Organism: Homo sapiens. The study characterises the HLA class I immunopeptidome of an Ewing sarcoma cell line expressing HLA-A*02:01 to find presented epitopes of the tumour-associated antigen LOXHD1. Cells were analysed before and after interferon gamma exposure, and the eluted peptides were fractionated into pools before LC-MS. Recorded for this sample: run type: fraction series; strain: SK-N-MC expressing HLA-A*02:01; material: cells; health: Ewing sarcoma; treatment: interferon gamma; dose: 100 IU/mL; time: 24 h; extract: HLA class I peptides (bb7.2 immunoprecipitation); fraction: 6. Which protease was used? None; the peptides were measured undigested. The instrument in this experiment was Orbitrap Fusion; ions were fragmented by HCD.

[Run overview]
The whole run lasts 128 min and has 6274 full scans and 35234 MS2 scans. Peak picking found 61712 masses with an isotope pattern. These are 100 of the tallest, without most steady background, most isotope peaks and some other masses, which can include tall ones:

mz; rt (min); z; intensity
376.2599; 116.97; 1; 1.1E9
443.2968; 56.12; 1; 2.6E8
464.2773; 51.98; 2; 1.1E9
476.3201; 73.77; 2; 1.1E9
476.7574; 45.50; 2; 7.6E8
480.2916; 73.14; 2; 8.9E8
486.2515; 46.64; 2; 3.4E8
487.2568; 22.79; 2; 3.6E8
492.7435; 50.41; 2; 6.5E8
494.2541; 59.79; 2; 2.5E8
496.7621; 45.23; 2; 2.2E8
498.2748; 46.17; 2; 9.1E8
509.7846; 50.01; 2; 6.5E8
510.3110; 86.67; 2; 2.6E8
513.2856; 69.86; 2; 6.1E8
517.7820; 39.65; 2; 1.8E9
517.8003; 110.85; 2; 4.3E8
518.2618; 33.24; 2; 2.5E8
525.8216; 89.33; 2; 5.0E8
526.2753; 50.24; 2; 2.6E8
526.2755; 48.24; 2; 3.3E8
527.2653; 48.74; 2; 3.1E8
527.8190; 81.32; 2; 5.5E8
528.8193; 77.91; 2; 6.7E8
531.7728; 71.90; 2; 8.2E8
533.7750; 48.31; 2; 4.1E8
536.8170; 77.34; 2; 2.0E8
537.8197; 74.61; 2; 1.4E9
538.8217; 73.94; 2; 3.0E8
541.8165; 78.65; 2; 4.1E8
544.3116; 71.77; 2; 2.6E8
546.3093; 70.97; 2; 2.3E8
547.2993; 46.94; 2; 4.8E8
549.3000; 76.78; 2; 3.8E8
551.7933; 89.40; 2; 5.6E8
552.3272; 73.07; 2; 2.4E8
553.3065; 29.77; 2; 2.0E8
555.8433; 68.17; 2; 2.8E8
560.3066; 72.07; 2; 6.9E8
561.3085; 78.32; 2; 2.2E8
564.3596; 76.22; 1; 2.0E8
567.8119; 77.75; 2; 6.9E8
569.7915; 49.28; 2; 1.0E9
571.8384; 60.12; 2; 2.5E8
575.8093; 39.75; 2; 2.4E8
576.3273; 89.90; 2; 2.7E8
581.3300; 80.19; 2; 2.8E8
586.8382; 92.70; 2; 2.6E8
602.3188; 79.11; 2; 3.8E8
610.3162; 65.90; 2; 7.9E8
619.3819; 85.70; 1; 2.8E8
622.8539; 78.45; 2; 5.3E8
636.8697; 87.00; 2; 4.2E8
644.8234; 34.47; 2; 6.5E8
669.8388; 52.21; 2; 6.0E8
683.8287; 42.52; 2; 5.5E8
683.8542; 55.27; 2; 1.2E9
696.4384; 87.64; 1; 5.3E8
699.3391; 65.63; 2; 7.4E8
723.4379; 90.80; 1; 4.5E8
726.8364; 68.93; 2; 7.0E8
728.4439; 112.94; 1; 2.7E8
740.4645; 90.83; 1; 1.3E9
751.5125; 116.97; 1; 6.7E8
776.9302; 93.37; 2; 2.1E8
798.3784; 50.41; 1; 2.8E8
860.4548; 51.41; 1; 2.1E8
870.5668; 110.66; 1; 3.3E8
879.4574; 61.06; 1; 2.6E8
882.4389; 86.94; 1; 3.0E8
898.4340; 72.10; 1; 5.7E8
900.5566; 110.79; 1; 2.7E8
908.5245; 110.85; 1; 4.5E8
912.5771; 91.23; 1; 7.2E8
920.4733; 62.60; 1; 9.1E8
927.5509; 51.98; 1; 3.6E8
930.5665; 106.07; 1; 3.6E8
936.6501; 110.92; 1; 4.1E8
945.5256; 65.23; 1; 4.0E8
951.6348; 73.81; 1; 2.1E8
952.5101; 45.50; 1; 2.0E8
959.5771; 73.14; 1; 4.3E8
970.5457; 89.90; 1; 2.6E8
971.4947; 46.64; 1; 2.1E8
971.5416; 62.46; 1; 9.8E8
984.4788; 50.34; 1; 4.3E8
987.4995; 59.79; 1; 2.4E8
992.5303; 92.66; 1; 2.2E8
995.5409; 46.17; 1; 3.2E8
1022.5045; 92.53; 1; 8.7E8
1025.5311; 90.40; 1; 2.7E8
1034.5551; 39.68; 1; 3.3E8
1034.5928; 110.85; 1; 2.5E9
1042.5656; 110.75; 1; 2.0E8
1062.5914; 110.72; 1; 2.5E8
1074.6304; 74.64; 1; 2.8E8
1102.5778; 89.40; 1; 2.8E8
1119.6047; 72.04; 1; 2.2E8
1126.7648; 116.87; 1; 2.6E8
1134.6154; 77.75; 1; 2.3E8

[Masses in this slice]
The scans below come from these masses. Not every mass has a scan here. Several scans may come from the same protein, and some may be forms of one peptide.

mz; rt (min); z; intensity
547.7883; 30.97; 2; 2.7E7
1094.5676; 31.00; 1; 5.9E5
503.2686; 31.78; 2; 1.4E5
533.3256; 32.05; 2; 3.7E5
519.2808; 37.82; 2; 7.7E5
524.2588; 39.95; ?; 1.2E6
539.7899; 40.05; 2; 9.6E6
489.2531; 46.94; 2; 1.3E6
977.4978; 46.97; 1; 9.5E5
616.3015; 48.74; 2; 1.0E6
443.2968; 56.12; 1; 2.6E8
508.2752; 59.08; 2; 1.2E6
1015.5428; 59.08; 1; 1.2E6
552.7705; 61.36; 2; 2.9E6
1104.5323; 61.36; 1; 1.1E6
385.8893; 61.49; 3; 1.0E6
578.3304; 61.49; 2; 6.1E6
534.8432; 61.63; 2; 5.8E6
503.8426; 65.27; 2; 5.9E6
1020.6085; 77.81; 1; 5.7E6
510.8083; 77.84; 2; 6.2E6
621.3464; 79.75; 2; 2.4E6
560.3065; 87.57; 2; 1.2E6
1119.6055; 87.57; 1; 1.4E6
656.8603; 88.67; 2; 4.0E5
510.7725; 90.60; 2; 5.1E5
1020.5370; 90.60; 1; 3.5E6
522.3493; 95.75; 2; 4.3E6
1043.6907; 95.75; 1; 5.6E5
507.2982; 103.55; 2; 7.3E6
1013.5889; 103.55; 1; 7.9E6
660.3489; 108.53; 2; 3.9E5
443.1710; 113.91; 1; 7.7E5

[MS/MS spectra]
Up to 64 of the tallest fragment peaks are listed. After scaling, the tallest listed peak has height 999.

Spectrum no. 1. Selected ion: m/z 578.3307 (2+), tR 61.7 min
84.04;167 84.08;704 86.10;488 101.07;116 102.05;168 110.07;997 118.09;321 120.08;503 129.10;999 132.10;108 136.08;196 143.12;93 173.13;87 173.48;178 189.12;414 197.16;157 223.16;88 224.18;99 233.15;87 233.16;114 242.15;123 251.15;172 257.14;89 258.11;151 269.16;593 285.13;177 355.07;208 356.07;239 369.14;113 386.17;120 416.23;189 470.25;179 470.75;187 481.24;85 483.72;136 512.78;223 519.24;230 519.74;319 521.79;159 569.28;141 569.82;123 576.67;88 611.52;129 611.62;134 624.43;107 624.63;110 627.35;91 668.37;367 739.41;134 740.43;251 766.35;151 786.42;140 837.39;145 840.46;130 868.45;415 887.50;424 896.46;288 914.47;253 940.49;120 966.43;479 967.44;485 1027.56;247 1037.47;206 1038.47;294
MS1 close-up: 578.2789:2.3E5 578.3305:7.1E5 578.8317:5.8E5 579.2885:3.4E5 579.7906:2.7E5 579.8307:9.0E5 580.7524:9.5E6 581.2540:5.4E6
Peaks accounted for:
y1 132.10
y2 269.16
y3 416.23
y6 786.42
y7 914.47
y8 1027.56
b5 627.35
b6 740.43
b7 887.50
b8(2+) 512.78
y2-H2O 251.15
y7-H2O 896.46
b2-H2O 224.18
precursor-NH3(2+) 569.82
int QEQ 386.17
imm(E-H2O) 84.04
imm(K-NH3) 84.08
imm(L/I) 86.10
imm(Q) 101.07
imm(E) 102.05
imm(H) 110.07
imm(F) 120.08
Peptide call: KLQEQIFHL
Estimated confidence: 0.99
Source protein: E3 ubiquitin-protein ligase Jade-2 (JADE2, Q9NQC1)

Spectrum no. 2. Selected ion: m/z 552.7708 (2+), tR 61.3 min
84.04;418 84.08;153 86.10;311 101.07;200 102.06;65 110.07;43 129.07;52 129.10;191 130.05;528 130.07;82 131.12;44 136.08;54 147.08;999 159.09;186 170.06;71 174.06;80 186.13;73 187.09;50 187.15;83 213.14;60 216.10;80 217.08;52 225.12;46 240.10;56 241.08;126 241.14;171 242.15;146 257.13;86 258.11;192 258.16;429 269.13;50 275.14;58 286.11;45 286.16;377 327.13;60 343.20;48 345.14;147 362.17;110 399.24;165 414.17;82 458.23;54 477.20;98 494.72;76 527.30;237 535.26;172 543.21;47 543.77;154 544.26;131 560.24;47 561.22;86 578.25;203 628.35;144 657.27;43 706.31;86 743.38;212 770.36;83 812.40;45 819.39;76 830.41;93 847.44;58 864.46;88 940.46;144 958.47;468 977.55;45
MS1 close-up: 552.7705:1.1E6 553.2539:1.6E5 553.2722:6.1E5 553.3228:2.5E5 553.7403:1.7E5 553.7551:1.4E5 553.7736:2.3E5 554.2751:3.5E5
Peaks accounted for:
y1 147.08
y2 275.14
y3 362.17
y4 477.20
y5 578.25
y6 706.31
y7 819.39
b2 286.16
b3 399.24
b4 527.30
b5 628.35
b6 743.38
b7 830.41
b8 958.47
y1-H2O 129.07
y1-NH3 130.05
y2-H2O 257.13
y2-NH3 258.11
y3-NH3 345.14
y5-H2O 560.24
y5-NH3 561.22
b7-H2O 812.40
b8-H2O 940.46
a2 258.16
precursor-H2O(2+) 543.77
precursor-NH3(2+) 544.26
int SQ 216.10
int TD 217.08
int LQ 242.15
int LQT 343.20
int LQTD 458.23
imm(Q-NH3) 84.04
imm(L/I) 86.10
imm(Q) 101.07
imm(W) 159.09
Peptide call: WVLQTDSQQ
Estimated confidence: 0.99
Source protein: Leucine-rich repeat-containing protein 59 (LRRC59, Q96AG4)

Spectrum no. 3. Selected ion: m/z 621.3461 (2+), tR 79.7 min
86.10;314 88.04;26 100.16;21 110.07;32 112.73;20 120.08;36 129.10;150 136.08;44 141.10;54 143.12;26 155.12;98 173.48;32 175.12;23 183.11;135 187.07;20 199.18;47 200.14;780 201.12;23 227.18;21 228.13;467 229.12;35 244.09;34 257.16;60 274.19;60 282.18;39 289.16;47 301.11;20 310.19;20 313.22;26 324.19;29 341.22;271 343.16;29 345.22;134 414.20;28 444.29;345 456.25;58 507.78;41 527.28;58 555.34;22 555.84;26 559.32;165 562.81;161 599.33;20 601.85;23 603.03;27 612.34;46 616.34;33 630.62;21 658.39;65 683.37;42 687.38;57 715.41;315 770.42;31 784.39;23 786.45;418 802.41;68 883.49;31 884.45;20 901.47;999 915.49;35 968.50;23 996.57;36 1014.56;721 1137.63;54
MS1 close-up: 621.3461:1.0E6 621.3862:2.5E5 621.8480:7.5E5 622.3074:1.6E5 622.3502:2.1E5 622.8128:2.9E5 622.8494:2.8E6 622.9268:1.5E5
Peaks accounted for:
y2 274.19
y4 444.29
y5 559.32
y6 658.39
y7 715.41
y8 786.45
y9 901.47
y10 1014.56
y10(2+) 507.78
b2 228.13
b3 341.22
b4 456.25
b5 527.28
b7 683.37
b10 968.50
b11(2+) 562.81
y2-NH3 257.16
y9-NH3 884.45
b3-NH3 324.19
a2 200.14
a3 313.22
precursor-H2O(2+) 612.34
int DA 187.07
int LI-CO 199.18
int ID-CO 201.12
int LI 227.18
int ID 229.12
int DAG 244.09
int DAGV 343.16
imm(L/I) 86.10
imm(D) 88.04
Peptide call: NLIDAGVDGLRV
Estimated confidence: 0.99
Source protein: Inosine-5'-monophosphate dehydrogenase 1 (IMPDH1, P20839)

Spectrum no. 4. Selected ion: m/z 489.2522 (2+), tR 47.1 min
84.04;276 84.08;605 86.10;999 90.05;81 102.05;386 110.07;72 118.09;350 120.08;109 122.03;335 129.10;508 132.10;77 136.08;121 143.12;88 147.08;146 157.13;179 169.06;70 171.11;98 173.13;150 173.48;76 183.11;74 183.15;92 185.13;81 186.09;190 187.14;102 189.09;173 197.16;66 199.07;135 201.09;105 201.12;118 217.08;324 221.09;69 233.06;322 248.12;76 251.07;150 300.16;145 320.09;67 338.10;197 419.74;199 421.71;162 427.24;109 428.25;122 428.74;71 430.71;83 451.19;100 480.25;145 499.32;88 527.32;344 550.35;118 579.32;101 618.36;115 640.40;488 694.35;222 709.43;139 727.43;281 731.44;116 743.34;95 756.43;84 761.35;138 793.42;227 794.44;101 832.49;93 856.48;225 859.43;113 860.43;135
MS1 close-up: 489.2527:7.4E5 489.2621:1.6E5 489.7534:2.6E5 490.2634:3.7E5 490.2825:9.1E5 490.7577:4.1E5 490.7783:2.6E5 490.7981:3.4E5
Peaks accounted for:
y1 122.03
y2 251.07
y3 338.10
y4 451.19
b4 428.25
b5 527.32
b6 640.40
b7 727.43
b8 856.48
b8(2+) 428.74
y2-H2O 233.06
y3-H2O 320.09
b7-H2O 709.43
b8-H2O(2+) 419.74
a5 499.32
precursor-H2O(2+) 480.25
int VAE 300.16
imm(E-H2O) 84.04
imm(K-NH3) 84.08
imm(L/I) 86.10
imm(E) 102.05
Peptide call: KVAEVLSEC
Estimated confidence: 0.99
Source protein: Short transient receptor potential channel 4-associated protein (TRPC4AP, Q8TEL6)

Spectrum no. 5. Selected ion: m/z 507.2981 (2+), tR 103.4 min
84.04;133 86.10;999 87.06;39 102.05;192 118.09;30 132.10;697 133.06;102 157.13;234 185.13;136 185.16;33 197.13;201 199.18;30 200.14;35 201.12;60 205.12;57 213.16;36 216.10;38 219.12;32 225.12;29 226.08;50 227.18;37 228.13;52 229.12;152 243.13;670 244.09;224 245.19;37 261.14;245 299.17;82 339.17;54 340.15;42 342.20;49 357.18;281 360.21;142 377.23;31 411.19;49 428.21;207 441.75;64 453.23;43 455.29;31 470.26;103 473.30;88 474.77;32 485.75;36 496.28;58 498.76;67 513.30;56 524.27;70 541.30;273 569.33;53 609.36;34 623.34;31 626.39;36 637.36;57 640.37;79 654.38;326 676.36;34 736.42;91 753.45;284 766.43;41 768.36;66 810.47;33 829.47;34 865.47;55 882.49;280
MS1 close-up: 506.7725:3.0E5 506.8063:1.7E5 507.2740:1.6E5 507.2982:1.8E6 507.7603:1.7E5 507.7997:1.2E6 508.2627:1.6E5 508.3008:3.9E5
Peaks accounted for:
y1 132.10
y2 261.14
y3 360.21
y4 473.30
y7 829.47
b2 185.13
b3 299.17
b4 428.21
b5 541.30
b6 654.38
b7 753.45
b8 882.49
y2-H2O 243.13
y3-H2O 342.20
y4-H2O 455.29
b4-NH3 411.19
b5-NH3 524.27
b6-NH3 637.36
b7-NH3 736.42
b8-NH3 865.47
a2 157.13
a5 513.30
a6 626.39
int LV-CO 185.16
int LL-CO 199.18
int IN-CO 200.14
int VE-CO 201.12
int LV 213.16
int NE-CO 216.10
int NE-H2O 226.08
int LL 227.18
int IN 228.13
int VE 229.12
int NE 244.09
int INE-H2O 339.17
int INE 357.18
int INEL 470.26
imm(E-H2O) 84.04
imm(L/I) 86.10
imm(N) 87.06
imm(E) 102.05
Peptide call: AINELLVEL
Estimated confidence: 0.99
Source protein: Translation initiation factor eIF2B subunit beta (EIF2B2, P49770)

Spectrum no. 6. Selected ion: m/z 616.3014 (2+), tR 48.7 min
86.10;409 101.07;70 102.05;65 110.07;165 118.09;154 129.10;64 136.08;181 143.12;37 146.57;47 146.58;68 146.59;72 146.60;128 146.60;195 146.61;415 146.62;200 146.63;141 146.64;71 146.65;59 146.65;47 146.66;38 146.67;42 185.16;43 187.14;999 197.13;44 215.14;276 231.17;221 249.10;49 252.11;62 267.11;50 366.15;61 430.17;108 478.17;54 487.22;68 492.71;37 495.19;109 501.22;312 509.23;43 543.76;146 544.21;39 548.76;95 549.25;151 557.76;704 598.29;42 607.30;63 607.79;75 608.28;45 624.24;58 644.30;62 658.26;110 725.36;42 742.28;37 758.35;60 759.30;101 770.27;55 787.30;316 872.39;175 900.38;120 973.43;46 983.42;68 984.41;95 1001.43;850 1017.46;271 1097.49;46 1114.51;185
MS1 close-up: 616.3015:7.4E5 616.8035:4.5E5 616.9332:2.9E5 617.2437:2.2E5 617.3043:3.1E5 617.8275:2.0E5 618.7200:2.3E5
Peaks accounted for:
y1 118.09
y2 231.17
y6 725.36
y8 1017.46
y8(2+) 509.23
b2 215.14
b5 644.30
b6 758.35
b7 872.39
b8 1001.43
b8(2+) 501.22
b9 1114.51
b9(2+) 557.76
b2-H2O 197.13
b8-H2O 983.42
b8-NH3 984.41
b8-NH3(2+) 492.71
b9-NH3 1097.49
b9-H2O(2+) 548.76
b9-NH3(2+) 549.25
a2 187.14
a8 973.43
precursor-H2O(2+) 607.30
precursor-NH3(2+) 607.79
int EH-H2O 249.10
int HN 252.11
int EH 267.11
int HNN 366.15
int YEH 430.17
int EHNN 495.19
int YEHN 544.21
imm(L/I) 86.10
imm(E) 102.05
imm(H) 110.07
imm(Y) 136.08
Peptide call: TLYEHNNELV
Estimated confidence: 0.99
Source protein: Aladin (AAAS, Q9NRG9)

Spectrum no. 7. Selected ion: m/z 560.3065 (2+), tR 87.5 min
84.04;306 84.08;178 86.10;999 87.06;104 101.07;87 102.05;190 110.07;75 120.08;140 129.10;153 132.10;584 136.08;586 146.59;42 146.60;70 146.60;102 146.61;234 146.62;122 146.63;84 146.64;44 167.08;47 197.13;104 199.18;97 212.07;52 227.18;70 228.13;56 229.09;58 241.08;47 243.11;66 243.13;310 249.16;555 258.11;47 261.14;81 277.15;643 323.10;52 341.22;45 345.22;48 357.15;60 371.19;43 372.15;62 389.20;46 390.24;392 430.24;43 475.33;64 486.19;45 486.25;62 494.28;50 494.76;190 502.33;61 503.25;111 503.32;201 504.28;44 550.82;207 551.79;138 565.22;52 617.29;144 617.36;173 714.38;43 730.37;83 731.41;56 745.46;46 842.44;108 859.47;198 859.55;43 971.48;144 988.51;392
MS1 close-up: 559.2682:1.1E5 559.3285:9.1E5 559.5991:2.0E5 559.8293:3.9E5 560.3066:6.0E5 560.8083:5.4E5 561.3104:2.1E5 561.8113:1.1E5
Peaks accounted for:
y1 132.10
y2 261.14
y3 389.20
y4 503.25
y5 617.29
y6 730.37
b2 277.15
b3 390.24
b4 503.32
b5 617.36
b6 731.41
b7 859.47
b8 988.51
y2-H2O 243.13
y3-H2O 371.19
b6-NH3 714.38
b7-NH3 842.44
b8-NH3 971.48
a2 249.16
a4 475.33
precursor-NH3(2+) 551.79
int LL-CO 199.18
int LL 227.18
int LN 228.13
int NN 229.09
int NQ 243.11
int QE 258.11
int LLN 341.22
int NNQ 357.15
int NQE 372.15
int NNQE 486.19
imm(E-H2O) 84.04
imm(L/I) 86.10
imm(N) 87.06
imm(Q) 101.07
imm(E) 102.05
imm(Y) 136.08
Peptide call: YLLLNNQEL
Estimated confidence: 0.99
Source protein: Short transient receptor potential channel 4-associated protein (TRPC4AP, Q8TEL6)

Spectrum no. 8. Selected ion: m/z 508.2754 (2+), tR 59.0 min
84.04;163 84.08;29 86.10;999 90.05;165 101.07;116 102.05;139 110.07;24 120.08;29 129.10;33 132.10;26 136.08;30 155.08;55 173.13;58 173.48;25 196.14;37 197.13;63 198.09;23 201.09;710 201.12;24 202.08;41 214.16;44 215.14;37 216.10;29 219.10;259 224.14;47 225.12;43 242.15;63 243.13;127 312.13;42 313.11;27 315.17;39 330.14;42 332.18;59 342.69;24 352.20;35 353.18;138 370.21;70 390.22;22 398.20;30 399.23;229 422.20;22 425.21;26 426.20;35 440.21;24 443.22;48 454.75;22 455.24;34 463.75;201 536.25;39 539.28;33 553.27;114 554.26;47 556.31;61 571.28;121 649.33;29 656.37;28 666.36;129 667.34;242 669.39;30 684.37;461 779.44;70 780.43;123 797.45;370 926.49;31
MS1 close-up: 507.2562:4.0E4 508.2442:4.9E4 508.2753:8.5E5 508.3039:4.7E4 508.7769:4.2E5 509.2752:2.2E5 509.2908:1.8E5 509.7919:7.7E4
Peaks accounted for:
y1 90.05
y2 219.10
y3 332.18
b2 242.15
b3 370.21
b5 571.28
b6 684.37
b7 797.45
b8 926.49
y2-H2O 201.09
b2-H2O 224.14
b2-NH3 225.12
b3-H2O 352.20
b3-NH3 353.18
b4-NH3 440.21
b5-H2O 553.27
b5-NH3 554.26
b6-H2O 666.36
b6-NH3 667.34
b7-H2O 779.44
b7-NH3 780.43
a1 101.07
a2 214.16
a6 656.37
int QS-H2O 198.09
int SN 202.08
int IE-CO 215.14
int QS 216.10
int IE 243.13
int QSN-H2O 312.13
int SNI 315.17
int QSN 330.14
int LQSN 443.22
imm(E-H2O) 84.04
imm(L/I) 86.10
imm(E) 102.05
Peptide call: QLQSNIIEA
Estimated confidence: 0.99
Source protein: Translation initiation factor eIF2B subunit beta (EIF2B2, P49770)

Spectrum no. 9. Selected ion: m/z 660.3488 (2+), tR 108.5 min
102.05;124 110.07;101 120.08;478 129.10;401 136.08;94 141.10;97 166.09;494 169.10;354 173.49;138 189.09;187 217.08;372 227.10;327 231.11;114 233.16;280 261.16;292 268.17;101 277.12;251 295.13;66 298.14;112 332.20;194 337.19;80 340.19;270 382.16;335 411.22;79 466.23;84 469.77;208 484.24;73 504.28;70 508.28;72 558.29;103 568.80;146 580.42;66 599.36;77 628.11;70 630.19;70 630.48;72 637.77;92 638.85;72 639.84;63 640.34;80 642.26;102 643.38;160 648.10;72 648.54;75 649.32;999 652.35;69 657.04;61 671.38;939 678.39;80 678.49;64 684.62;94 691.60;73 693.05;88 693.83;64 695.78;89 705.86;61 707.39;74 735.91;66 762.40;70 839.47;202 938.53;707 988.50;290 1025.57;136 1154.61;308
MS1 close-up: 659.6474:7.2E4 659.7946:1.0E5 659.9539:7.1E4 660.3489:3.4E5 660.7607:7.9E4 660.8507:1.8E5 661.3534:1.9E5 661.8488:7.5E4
Peaks accounted for:
y1 166.09
y2 295.13
y3 382.16
y6 649.32
y7 762.40
y9 988.50
b2 261.16
b3 332.20
b5 558.29
b6 671.38
b8 839.47
b9 938.53
b10 1025.57
b11 1154.61
y2-H2O 277.12
a2 233.16
a6 643.38
int AP-CO 141.10
int AP 169.10
int SE-CO 189.09
int SE 217.08
int PE 227.10
int PAV 268.17
int APE 298.14
int PEL 340.19
int LAPE 411.22
int PAVSE 484.24
int PELPA 508.28
imm(E) 102.05
imm(F) 120.08
Peptide call: FLAPELPAVSEF
Estimated confidence: 0.99
Source protein: Trifunctional enzyme subunit beta, mitochondrial (HADHB, P55084)

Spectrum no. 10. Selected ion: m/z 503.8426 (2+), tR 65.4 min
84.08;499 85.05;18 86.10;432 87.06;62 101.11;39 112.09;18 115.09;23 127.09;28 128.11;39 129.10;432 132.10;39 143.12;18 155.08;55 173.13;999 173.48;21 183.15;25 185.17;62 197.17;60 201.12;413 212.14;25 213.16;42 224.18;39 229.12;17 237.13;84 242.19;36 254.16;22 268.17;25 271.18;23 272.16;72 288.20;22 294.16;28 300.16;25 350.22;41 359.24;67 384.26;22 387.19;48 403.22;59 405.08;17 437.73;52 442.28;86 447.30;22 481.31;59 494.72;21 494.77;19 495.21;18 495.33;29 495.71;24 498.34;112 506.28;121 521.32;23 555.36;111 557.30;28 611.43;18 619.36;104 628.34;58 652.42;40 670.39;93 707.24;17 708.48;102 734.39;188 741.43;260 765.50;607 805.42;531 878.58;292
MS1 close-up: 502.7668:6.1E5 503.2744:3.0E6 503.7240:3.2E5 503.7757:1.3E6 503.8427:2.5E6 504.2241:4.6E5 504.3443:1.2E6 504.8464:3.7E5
Peaks accounted for:
y1 132.10
y4 498.34
y5 611.43
y6 708.48
y7 765.50
y8 878.58
b2 242.19
y3-NH3 384.26
y4-NH3 481.31
b2-H2O 224.18
a1 101.11
precursor-NH3(2+) 495.33
int LGP 268.17
imm(K-NH3) 84.08
imm(L/I) 86.10
imm(R-NH3) 112.09
Peptide call: KLGPLPRIL
Estimated confidence: 0.75
Other possibilities: KLGPLPRLL, probability 0.20
These differ only by I and L, which have the same mass.
Source protein: Disabled homolog 2-interacting protein (DAB2IP, Q5VWQ8) (or a close relative)

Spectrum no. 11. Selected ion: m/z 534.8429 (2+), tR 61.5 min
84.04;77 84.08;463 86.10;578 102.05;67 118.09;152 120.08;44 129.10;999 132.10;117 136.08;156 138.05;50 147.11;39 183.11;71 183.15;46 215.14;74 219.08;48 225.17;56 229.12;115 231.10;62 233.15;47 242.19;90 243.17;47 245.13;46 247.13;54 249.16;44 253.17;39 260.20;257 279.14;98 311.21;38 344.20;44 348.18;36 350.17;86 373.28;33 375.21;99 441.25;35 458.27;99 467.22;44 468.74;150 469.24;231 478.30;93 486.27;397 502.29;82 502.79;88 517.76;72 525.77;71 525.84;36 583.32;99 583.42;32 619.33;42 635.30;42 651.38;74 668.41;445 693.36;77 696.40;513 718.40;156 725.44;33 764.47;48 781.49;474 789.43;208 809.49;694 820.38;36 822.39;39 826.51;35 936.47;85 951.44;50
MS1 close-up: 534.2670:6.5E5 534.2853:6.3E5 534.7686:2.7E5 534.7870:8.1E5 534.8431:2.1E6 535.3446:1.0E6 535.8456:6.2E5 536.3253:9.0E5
Peaks accounted for:
y1 132.10
y2 260.20
y3 373.28
y5 583.42
b4 486.27
b5 583.32
b6 696.40
b7 809.49
y2-H2O 242.19
y2-NH3 243.17
b2-NH3 253.17
b4-NH3 469.24
a4 458.27
a6 668.41
a7 781.49
precursor-H2O(2+) 525.84
imm(E-H2O) 84.04
imm(K-NH3) 84.08
imm(L/I) 86.10
imm(E) 102.05
Peptide call: RLSEPLLKL
Estimated confidence: 0.99
Source protein: DNA-dependent metalloprotease SPRTN (SPRTN, Q9H040)

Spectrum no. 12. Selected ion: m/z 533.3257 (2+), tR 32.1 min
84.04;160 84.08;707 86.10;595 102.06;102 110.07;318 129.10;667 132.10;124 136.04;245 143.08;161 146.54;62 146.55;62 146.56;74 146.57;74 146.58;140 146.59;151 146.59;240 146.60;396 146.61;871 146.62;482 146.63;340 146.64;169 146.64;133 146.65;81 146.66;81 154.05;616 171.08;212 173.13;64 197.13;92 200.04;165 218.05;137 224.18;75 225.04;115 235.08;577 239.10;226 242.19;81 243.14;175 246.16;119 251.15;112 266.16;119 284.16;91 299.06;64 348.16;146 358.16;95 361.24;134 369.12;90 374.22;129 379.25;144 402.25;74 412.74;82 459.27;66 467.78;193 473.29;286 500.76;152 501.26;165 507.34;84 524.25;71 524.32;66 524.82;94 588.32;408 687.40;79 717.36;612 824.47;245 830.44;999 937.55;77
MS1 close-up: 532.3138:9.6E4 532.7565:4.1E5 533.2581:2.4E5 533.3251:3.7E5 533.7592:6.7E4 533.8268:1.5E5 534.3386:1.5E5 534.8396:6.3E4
Peaks accounted for:
y1 132.10
y6 687.40
y7 824.47
y7(2+) 412.74
y8 937.55
b2 242.19
b3 379.25
b4 507.34
b8(2+) 467.78
y2-H2O 243.14
y3-NH3 358.16
b2-H2O 224.18
b3-H2O 361.24
b8-NH3(2+) 459.27
precursor-H2O(2+) 524.32
precursor-NH3(2+) 524.82
imm(E-H2O) 84.04
imm(K-NH3) 84.08
imm(L/I) 86.10
imm(E) 102.06
imm(H) 110.07
Peptide call: KLHKIANEL
Estimated confidence: 0.99
Source protein: FYVE, RhoGEF and PH domain-containing protein 4 (FGD4, Q96M96)
Further peaks fit a co-eluting peptide: SM(+15.99)LEDVQRA, 2+, precursor 532.76. Ions: b2 235.08, y2 246.16, b3 348.16, y3 374.22, y4 473.29, y5 588.32, y6 717.36, y7 830.44

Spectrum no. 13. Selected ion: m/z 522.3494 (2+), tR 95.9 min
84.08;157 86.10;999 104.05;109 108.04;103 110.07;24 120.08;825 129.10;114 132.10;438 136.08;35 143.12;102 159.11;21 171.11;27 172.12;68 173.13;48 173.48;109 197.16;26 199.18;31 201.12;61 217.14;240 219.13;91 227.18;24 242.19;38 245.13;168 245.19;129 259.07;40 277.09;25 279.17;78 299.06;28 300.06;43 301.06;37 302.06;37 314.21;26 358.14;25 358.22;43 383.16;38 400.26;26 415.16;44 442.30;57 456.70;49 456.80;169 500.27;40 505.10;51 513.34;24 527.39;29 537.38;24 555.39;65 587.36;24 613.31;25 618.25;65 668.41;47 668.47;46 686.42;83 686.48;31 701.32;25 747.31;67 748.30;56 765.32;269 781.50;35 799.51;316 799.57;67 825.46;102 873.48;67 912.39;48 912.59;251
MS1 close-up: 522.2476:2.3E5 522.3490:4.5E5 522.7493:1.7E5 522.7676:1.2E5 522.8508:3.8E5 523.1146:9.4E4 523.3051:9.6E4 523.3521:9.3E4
Peaks accounted for:
y1 132.10
y2 245.19
y6 686.48
y7 799.57
b2 245.13
b3 358.22
b5 587.36
b6 686.42
b7 799.51
b7(2+) 400.26
b8 912.59
b8(2+) 456.80
y2-H2O 227.18
y6-H2O 668.47
b6-H2O 668.41
b7-H2O 781.50
a2 217.14
precursor-H2O(2+) 513.34
int TV-CO 173.13
int TV 201.12
int LK 242.19
int TVL 314.21
int LKTV 442.30
imm(K-NH3) 84.08
imm(L/I) 86.10
imm(M) 104.05
Peptide call: MLLKTVLLL
Estimated confidence: 0.99
Source protein: Alpha-N-acetylgalactosaminidase (NAGA, P17050)

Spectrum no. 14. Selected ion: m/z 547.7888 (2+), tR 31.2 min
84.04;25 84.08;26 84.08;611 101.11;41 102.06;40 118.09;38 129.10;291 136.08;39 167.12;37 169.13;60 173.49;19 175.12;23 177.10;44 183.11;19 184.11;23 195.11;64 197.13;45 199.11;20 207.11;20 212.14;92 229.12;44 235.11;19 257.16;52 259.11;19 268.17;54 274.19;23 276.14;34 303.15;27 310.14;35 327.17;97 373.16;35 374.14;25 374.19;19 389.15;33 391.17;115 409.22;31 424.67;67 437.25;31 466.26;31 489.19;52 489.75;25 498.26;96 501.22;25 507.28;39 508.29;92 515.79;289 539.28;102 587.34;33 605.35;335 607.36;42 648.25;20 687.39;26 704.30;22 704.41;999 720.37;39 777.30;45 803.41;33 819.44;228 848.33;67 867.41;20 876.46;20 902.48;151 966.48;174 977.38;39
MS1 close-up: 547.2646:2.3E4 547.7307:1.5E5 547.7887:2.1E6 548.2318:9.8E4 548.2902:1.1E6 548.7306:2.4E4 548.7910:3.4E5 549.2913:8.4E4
Peaks accounted for:
y1 118.09
y2 274.19
y3 437.25
y4 508.29
y5 607.36
y6 704.41
y7 819.44
y8 966.48
b2 276.14
b3 391.17
y2-NH3 257.16
y6-NH3 687.39
y8-CH4SO 902.48
b2-CH4SO 212.14
b2-NH3 259.11
b3-CH4SO 327.17
b3-H2O 373.16
b3-NH3 374.14
a1 101.11
precursor-CH4SO(2+) 515.79
precursor-NH3(2+) 539.28
int PVA 268.17
int PVAYR 587.34
imm(K-NH3) 84.08
imm(Y) 136.08
Peptide call: KM(+15.99)DPVAYRV
Estimated confidence: 0.99
Source protein: Glutamine--tRNA ligase (QARS1, P47897)

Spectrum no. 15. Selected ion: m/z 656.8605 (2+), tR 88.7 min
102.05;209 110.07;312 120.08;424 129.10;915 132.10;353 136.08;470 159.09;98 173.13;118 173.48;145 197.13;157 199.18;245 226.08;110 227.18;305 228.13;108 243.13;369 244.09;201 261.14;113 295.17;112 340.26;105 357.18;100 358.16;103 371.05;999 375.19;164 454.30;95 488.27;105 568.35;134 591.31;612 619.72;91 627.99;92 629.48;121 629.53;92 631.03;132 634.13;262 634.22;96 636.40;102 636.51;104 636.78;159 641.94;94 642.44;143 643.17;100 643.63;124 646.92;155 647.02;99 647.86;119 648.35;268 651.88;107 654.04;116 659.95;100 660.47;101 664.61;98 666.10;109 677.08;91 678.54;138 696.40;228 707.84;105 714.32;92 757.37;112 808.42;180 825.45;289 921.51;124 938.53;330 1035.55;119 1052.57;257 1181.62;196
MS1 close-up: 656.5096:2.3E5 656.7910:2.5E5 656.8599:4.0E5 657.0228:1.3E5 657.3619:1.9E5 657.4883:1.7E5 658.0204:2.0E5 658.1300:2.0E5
Peaks accounted for:
y1 132.10
y2 261.14
y3 375.19
y4 488.27
b2 227.18
b3 340.26
b4 454.30
b5 568.35
b6 696.40
b7 825.45
b8 938.53
b9 1052.57
b10 1181.62
y2-H2O 243.13
y3-H2O 357.18
y3-NH3 358.16
b7-NH3 808.42
b8-NH3 921.51
b9-NH3 1035.55
a2 199.18
precursor-H2O(2+) 647.86
precursor-NH3(2+) 648.35
imm(E) 102.05
Peptide call: LLLNNQELNEL
Estimated confidence: 0.99
Source protein: Short transient receptor potential channel 4-associated protein (TRPC4AP, Q8TEL6)

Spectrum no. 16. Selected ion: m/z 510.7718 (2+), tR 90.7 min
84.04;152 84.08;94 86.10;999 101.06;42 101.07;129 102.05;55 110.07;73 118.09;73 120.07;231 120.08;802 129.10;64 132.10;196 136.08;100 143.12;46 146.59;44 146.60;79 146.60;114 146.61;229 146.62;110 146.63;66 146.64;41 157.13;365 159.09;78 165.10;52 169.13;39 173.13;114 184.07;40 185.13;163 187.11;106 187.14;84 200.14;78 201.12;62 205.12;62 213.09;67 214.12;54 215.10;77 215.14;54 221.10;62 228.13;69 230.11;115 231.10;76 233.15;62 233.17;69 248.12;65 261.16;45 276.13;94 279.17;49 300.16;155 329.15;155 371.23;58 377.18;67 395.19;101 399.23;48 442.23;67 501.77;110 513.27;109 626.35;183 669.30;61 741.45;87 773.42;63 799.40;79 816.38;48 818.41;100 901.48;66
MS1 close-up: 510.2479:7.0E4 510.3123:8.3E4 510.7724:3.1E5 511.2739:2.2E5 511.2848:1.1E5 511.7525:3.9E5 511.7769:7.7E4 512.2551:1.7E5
Peaks accounted for:
y1 120.07
y2 248.12
y3 395.19
b2 185.13
b3 300.16
b4 399.23
b5 513.27
b6 626.35
b7 773.42
b8 901.48
y1-H2O 102.05
y2-H2O 230.11
y2-NH3 231.10
y3-H2O 377.18
y7-H2O 818.41
a2 157.13
a4 371.23
precursor-H2O(2+) 501.77
int DV-CO 187.11
int NI-CO 200.14
int VN 214.12
int DV 215.10
int NI 228.13
int IF-CO 233.17
int IF 261.16
int FQ 276.13
int DVN 329.15
int LDVN 442.23
imm(Q-NH3) 84.04
imm(L/I) 86.10
imm(Q) 101.07
imm(F) 120.08
Peptide call: ALDVNIFQT
Estimated confidence: 0.99
Source protein: Protein transport protein Sec31A (SEC31A, O94979)

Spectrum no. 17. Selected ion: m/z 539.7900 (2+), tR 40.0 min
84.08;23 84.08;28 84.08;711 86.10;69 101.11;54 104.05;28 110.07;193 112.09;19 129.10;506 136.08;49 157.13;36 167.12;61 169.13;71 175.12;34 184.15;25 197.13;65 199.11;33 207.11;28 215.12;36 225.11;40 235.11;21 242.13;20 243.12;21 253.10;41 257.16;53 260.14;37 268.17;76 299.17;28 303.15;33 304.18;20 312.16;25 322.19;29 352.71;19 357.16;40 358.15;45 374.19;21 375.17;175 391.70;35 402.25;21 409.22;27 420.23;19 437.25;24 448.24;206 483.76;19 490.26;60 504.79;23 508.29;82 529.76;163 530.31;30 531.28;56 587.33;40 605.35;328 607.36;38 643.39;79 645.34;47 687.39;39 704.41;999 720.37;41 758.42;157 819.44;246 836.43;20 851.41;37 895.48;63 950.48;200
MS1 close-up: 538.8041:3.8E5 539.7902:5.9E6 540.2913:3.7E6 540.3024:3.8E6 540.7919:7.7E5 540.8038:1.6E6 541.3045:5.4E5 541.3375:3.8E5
Relative to scan 14, this peptide measures about 16.00 Da lighter. Shared peaks include scan 14's y3, y4, y5, y6 and y7. Shifted by that mass: scan 14's b2 to 260.14, b3 to 375.17, y8 to 950.48.
Peaks accounted for:
y3 437.25
y4 508.29
y5 607.36
y6 704.41
y6(2+) 352.71
y7 819.44
y8 950.48
b2 260.14
b3 375.17
y2-NH3 257.16
y3-NH3 420.23
y6-NH3 687.39
b2-H2O 242.13
b2-NH3 243.12
b3-H2O 357.16
b3-NH3 358.15
a1 101.11
precursor-NH3(2+) 531.28
int PVA 268.17
int DPV 312.16
int PVAYR 587.33
imm(K-NH3) 84.08
imm(M) 104.05
imm(R-NH3) 112.09
imm(Y) 136.08
Peptide call: KMDPVAYRV
Estimated confidence: 0.99
Source protein: Glutamine--tRNA ligase (QARS1, P47897)
Further peaks fit a co-eluting peptide: ALHDQLNRL, 2+, precursor 540.30. Ions: b3 322.19, y3 402.25, y5 643.39, y6 758.42, y7 895.48

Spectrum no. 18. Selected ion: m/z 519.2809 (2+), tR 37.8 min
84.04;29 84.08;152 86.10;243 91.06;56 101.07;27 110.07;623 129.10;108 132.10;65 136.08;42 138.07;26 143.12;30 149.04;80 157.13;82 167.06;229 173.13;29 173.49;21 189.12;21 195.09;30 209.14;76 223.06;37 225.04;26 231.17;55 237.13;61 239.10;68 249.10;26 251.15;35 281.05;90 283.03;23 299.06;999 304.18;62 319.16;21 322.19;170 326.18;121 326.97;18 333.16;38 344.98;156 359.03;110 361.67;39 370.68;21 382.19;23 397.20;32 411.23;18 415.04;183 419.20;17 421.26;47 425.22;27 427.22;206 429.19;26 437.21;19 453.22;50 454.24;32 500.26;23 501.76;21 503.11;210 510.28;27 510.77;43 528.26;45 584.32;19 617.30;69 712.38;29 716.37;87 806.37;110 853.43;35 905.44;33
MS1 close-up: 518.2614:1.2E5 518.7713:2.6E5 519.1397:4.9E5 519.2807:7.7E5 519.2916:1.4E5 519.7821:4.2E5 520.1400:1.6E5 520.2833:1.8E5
Peaks accounted for:
y1 132.10
y2 189.12
y3 326.18
y4 454.24
y5 617.30
y6 716.37
y7 853.43
y7(2+) 427.22
b3 322.19
b4 421.26
b5 584.32
b6 712.38
b7(2+) 425.22
y4-NH3 437.21
b3-H2O 304.18
a2 157.13
precursor-H2O(2+) 510.28
int YQH 429.19
int HVYQ 528.26
imm(Q-NH3) 84.04
imm(L/I) 86.10
imm(Q) 101.07
imm(H) 110.07
imm(Y) 136.08
Peptide call: ALHVYQHGL
Estimated confidence: 0.99
Source protein: Bcl-2 homologous antagonist/killer (BAK1, Q16611)

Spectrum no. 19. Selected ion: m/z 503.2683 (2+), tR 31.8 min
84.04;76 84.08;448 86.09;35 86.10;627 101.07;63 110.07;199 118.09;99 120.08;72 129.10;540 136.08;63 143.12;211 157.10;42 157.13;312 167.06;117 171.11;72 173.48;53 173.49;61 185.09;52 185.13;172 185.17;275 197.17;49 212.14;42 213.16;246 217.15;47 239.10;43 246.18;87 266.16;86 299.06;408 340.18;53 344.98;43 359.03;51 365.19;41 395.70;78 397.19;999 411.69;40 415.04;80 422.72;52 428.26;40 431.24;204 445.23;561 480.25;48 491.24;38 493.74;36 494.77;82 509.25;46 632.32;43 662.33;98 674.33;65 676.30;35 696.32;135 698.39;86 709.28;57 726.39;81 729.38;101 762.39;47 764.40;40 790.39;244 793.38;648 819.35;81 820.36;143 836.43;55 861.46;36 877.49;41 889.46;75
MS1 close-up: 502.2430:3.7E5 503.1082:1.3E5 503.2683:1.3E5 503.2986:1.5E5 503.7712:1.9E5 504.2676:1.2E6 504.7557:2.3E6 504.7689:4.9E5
Peaks accounted for:
y1 118.09
y2 246.18
y4 480.25
y6 696.32
y7 793.38
y7(2+) 397.19
b2 213.16
y6-CH4SO 632.32
y7-CH4SO 729.38
y7-CH4SO(2+) 365.19
a2 185.17
int PSESM(+15.99)K 676.30
imm(E-H2O) 84.04
imm(K-NH3) 84.08
imm(L/I) 86.10
Peptide call: VLPSESM(+15.99)KV
Estimated confidence: 0.99
Source protein: Transcription initiation factor TFIID subunit 6 (TAF6, P49848)
Further peaks fit a co-eluting peptide: GLTRSM(+15.99)QVV, 2+, precursor 503.77. Ions: b2 171.11, y2 217.15, b4 428.26, b6 662.33, b7 790.39, y7 836.43, b8 889.46

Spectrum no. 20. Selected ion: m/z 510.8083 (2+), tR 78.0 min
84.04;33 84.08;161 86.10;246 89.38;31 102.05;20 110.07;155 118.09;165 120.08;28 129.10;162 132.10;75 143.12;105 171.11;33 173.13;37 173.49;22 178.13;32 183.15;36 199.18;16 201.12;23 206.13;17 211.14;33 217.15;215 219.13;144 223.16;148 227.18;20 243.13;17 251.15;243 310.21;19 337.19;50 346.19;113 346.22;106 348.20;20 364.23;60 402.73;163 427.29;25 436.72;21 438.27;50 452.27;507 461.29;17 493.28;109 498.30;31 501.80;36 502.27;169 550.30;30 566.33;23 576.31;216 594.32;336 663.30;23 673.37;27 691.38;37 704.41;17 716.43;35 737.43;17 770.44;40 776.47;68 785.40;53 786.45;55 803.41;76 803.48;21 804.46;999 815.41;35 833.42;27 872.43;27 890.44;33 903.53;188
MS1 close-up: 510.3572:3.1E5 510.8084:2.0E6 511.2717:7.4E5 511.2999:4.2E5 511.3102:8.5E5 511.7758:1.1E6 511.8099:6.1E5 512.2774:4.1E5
Peaks accounted for:
y1 118.09
y2 217.15
y4 427.29
b2 251.15
b3 364.23
b4 493.28
b5 594.32
b6 691.38
b6(2+) 346.19
b7 804.46
b7(2+) 402.73
b8 903.53
b8(2+) 452.27
b3-H2O 346.22
b5-H2O 576.31
b6-H2O 673.37
b6-H2O(2+) 337.19
b7-H2O 786.45
a2 223.16
a5 566.33
a7 776.47
precursor-H2O(2+) 501.80
int PL-CO 183.15
int LL-CO 199.18
int PL 211.14
int LL 227.18
int LE 243.13
int PLV 310.21
imm(E-H2O) 84.04
imm(L/I) 86.10
imm(E) 102.05
imm(H) 110.07
Peptide call: HLLETPLVV
Estimated confidence: 0.99
Source protein: Protein ELYS (AHCTF1, Q8WYP5)

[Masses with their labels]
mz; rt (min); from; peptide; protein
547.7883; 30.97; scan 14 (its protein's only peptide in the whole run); KM(+15.99)DPVAYRV; QARS1 (rests on one peptide)
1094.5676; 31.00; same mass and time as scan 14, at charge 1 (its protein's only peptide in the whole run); KM(+15.99)DPVAYRV; QARS1 (rests on one peptide)
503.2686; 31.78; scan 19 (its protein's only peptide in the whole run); VLPSESM(+15.99)KV; TAF6 (rests on one peptide)
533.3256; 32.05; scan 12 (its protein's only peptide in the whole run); KLHKIANEL; FGD4 (rests on one peptide)
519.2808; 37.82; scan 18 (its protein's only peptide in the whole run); ALHVYQHGL; BAK1 (rests on one peptide)
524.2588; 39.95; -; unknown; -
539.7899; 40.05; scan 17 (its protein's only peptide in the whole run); KMDPVAYRV; QARS1 (rests on one peptide)
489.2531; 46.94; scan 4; KVAEVLSEC; TRPC4AP
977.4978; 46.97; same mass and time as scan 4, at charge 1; KVAEVLSEC; TRPC4AP
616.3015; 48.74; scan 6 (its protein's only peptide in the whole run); TLYEHNNELV; AAAS (rests on one peptide)
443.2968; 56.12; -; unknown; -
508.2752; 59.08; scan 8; QLQSNIIEA; EIF2B2
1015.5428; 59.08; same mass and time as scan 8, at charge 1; QLQSNIIEA; EIF2B2
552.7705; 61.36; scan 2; WVLQTDSQQ; LRRC59
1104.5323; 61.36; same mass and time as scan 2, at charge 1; WVLQTDSQQ; LRRC59
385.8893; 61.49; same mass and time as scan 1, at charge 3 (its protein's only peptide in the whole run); KLQEQIFHL; JADE2 (rests on one peptide)
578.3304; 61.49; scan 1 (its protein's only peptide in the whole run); KLQEQIFHL; JADE2 (rests on one peptide)
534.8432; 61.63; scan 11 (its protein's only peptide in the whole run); RLSEPLLKL; SPRTN (rests on one peptide)
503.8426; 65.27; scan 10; KLGPLPRIL (I or L uncertain); DAB2IP (or a close relative)
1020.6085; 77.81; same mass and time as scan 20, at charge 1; HLLETPLVV; AHCTF1
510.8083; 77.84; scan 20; HLLETPLVV; AHCTF1
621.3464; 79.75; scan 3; NLIDAGVDGLRV; IMPDH1
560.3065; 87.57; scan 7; YLLLNNQEL; TRPC4AP
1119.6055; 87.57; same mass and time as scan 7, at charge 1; YLLLNNQEL; TRPC4AP
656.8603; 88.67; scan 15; LLLNNQELNEL; TRPC4AP
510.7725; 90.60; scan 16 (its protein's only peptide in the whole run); ALDVNIFQT; SEC31A (rests on one peptide)
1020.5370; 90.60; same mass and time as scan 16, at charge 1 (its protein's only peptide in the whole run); ALDVNIFQT; SEC31A (rests on one peptide)
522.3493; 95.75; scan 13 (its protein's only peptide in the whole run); MLLKTVLLL; NAGA (rests on one peptide)
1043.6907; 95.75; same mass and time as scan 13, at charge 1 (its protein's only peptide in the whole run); MLLKTVLLL; NAGA (rests on one peptide)
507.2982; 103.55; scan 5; AINELLVEL; EIF2B2
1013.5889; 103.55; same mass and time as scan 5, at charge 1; AINELLVEL; EIF2B2
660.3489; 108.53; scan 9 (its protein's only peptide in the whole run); FLAPELPAVSEF; HADHB (rests on one peptide)
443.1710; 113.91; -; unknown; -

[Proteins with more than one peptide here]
- Scans 4, 7 and 15: 3 peptides of Short transient receptor potential channel 4-associated protein (TRPC4AP, Q8TEL6). These scans cover residues 473-484 and 645-653 of its 797 residues.
- Scans 5 and 8: 2 peptides of Translation initiation factor eIF2B subunit beta (EIF2B2, P49770). These scans cover residues 128-144 of its 351 residues.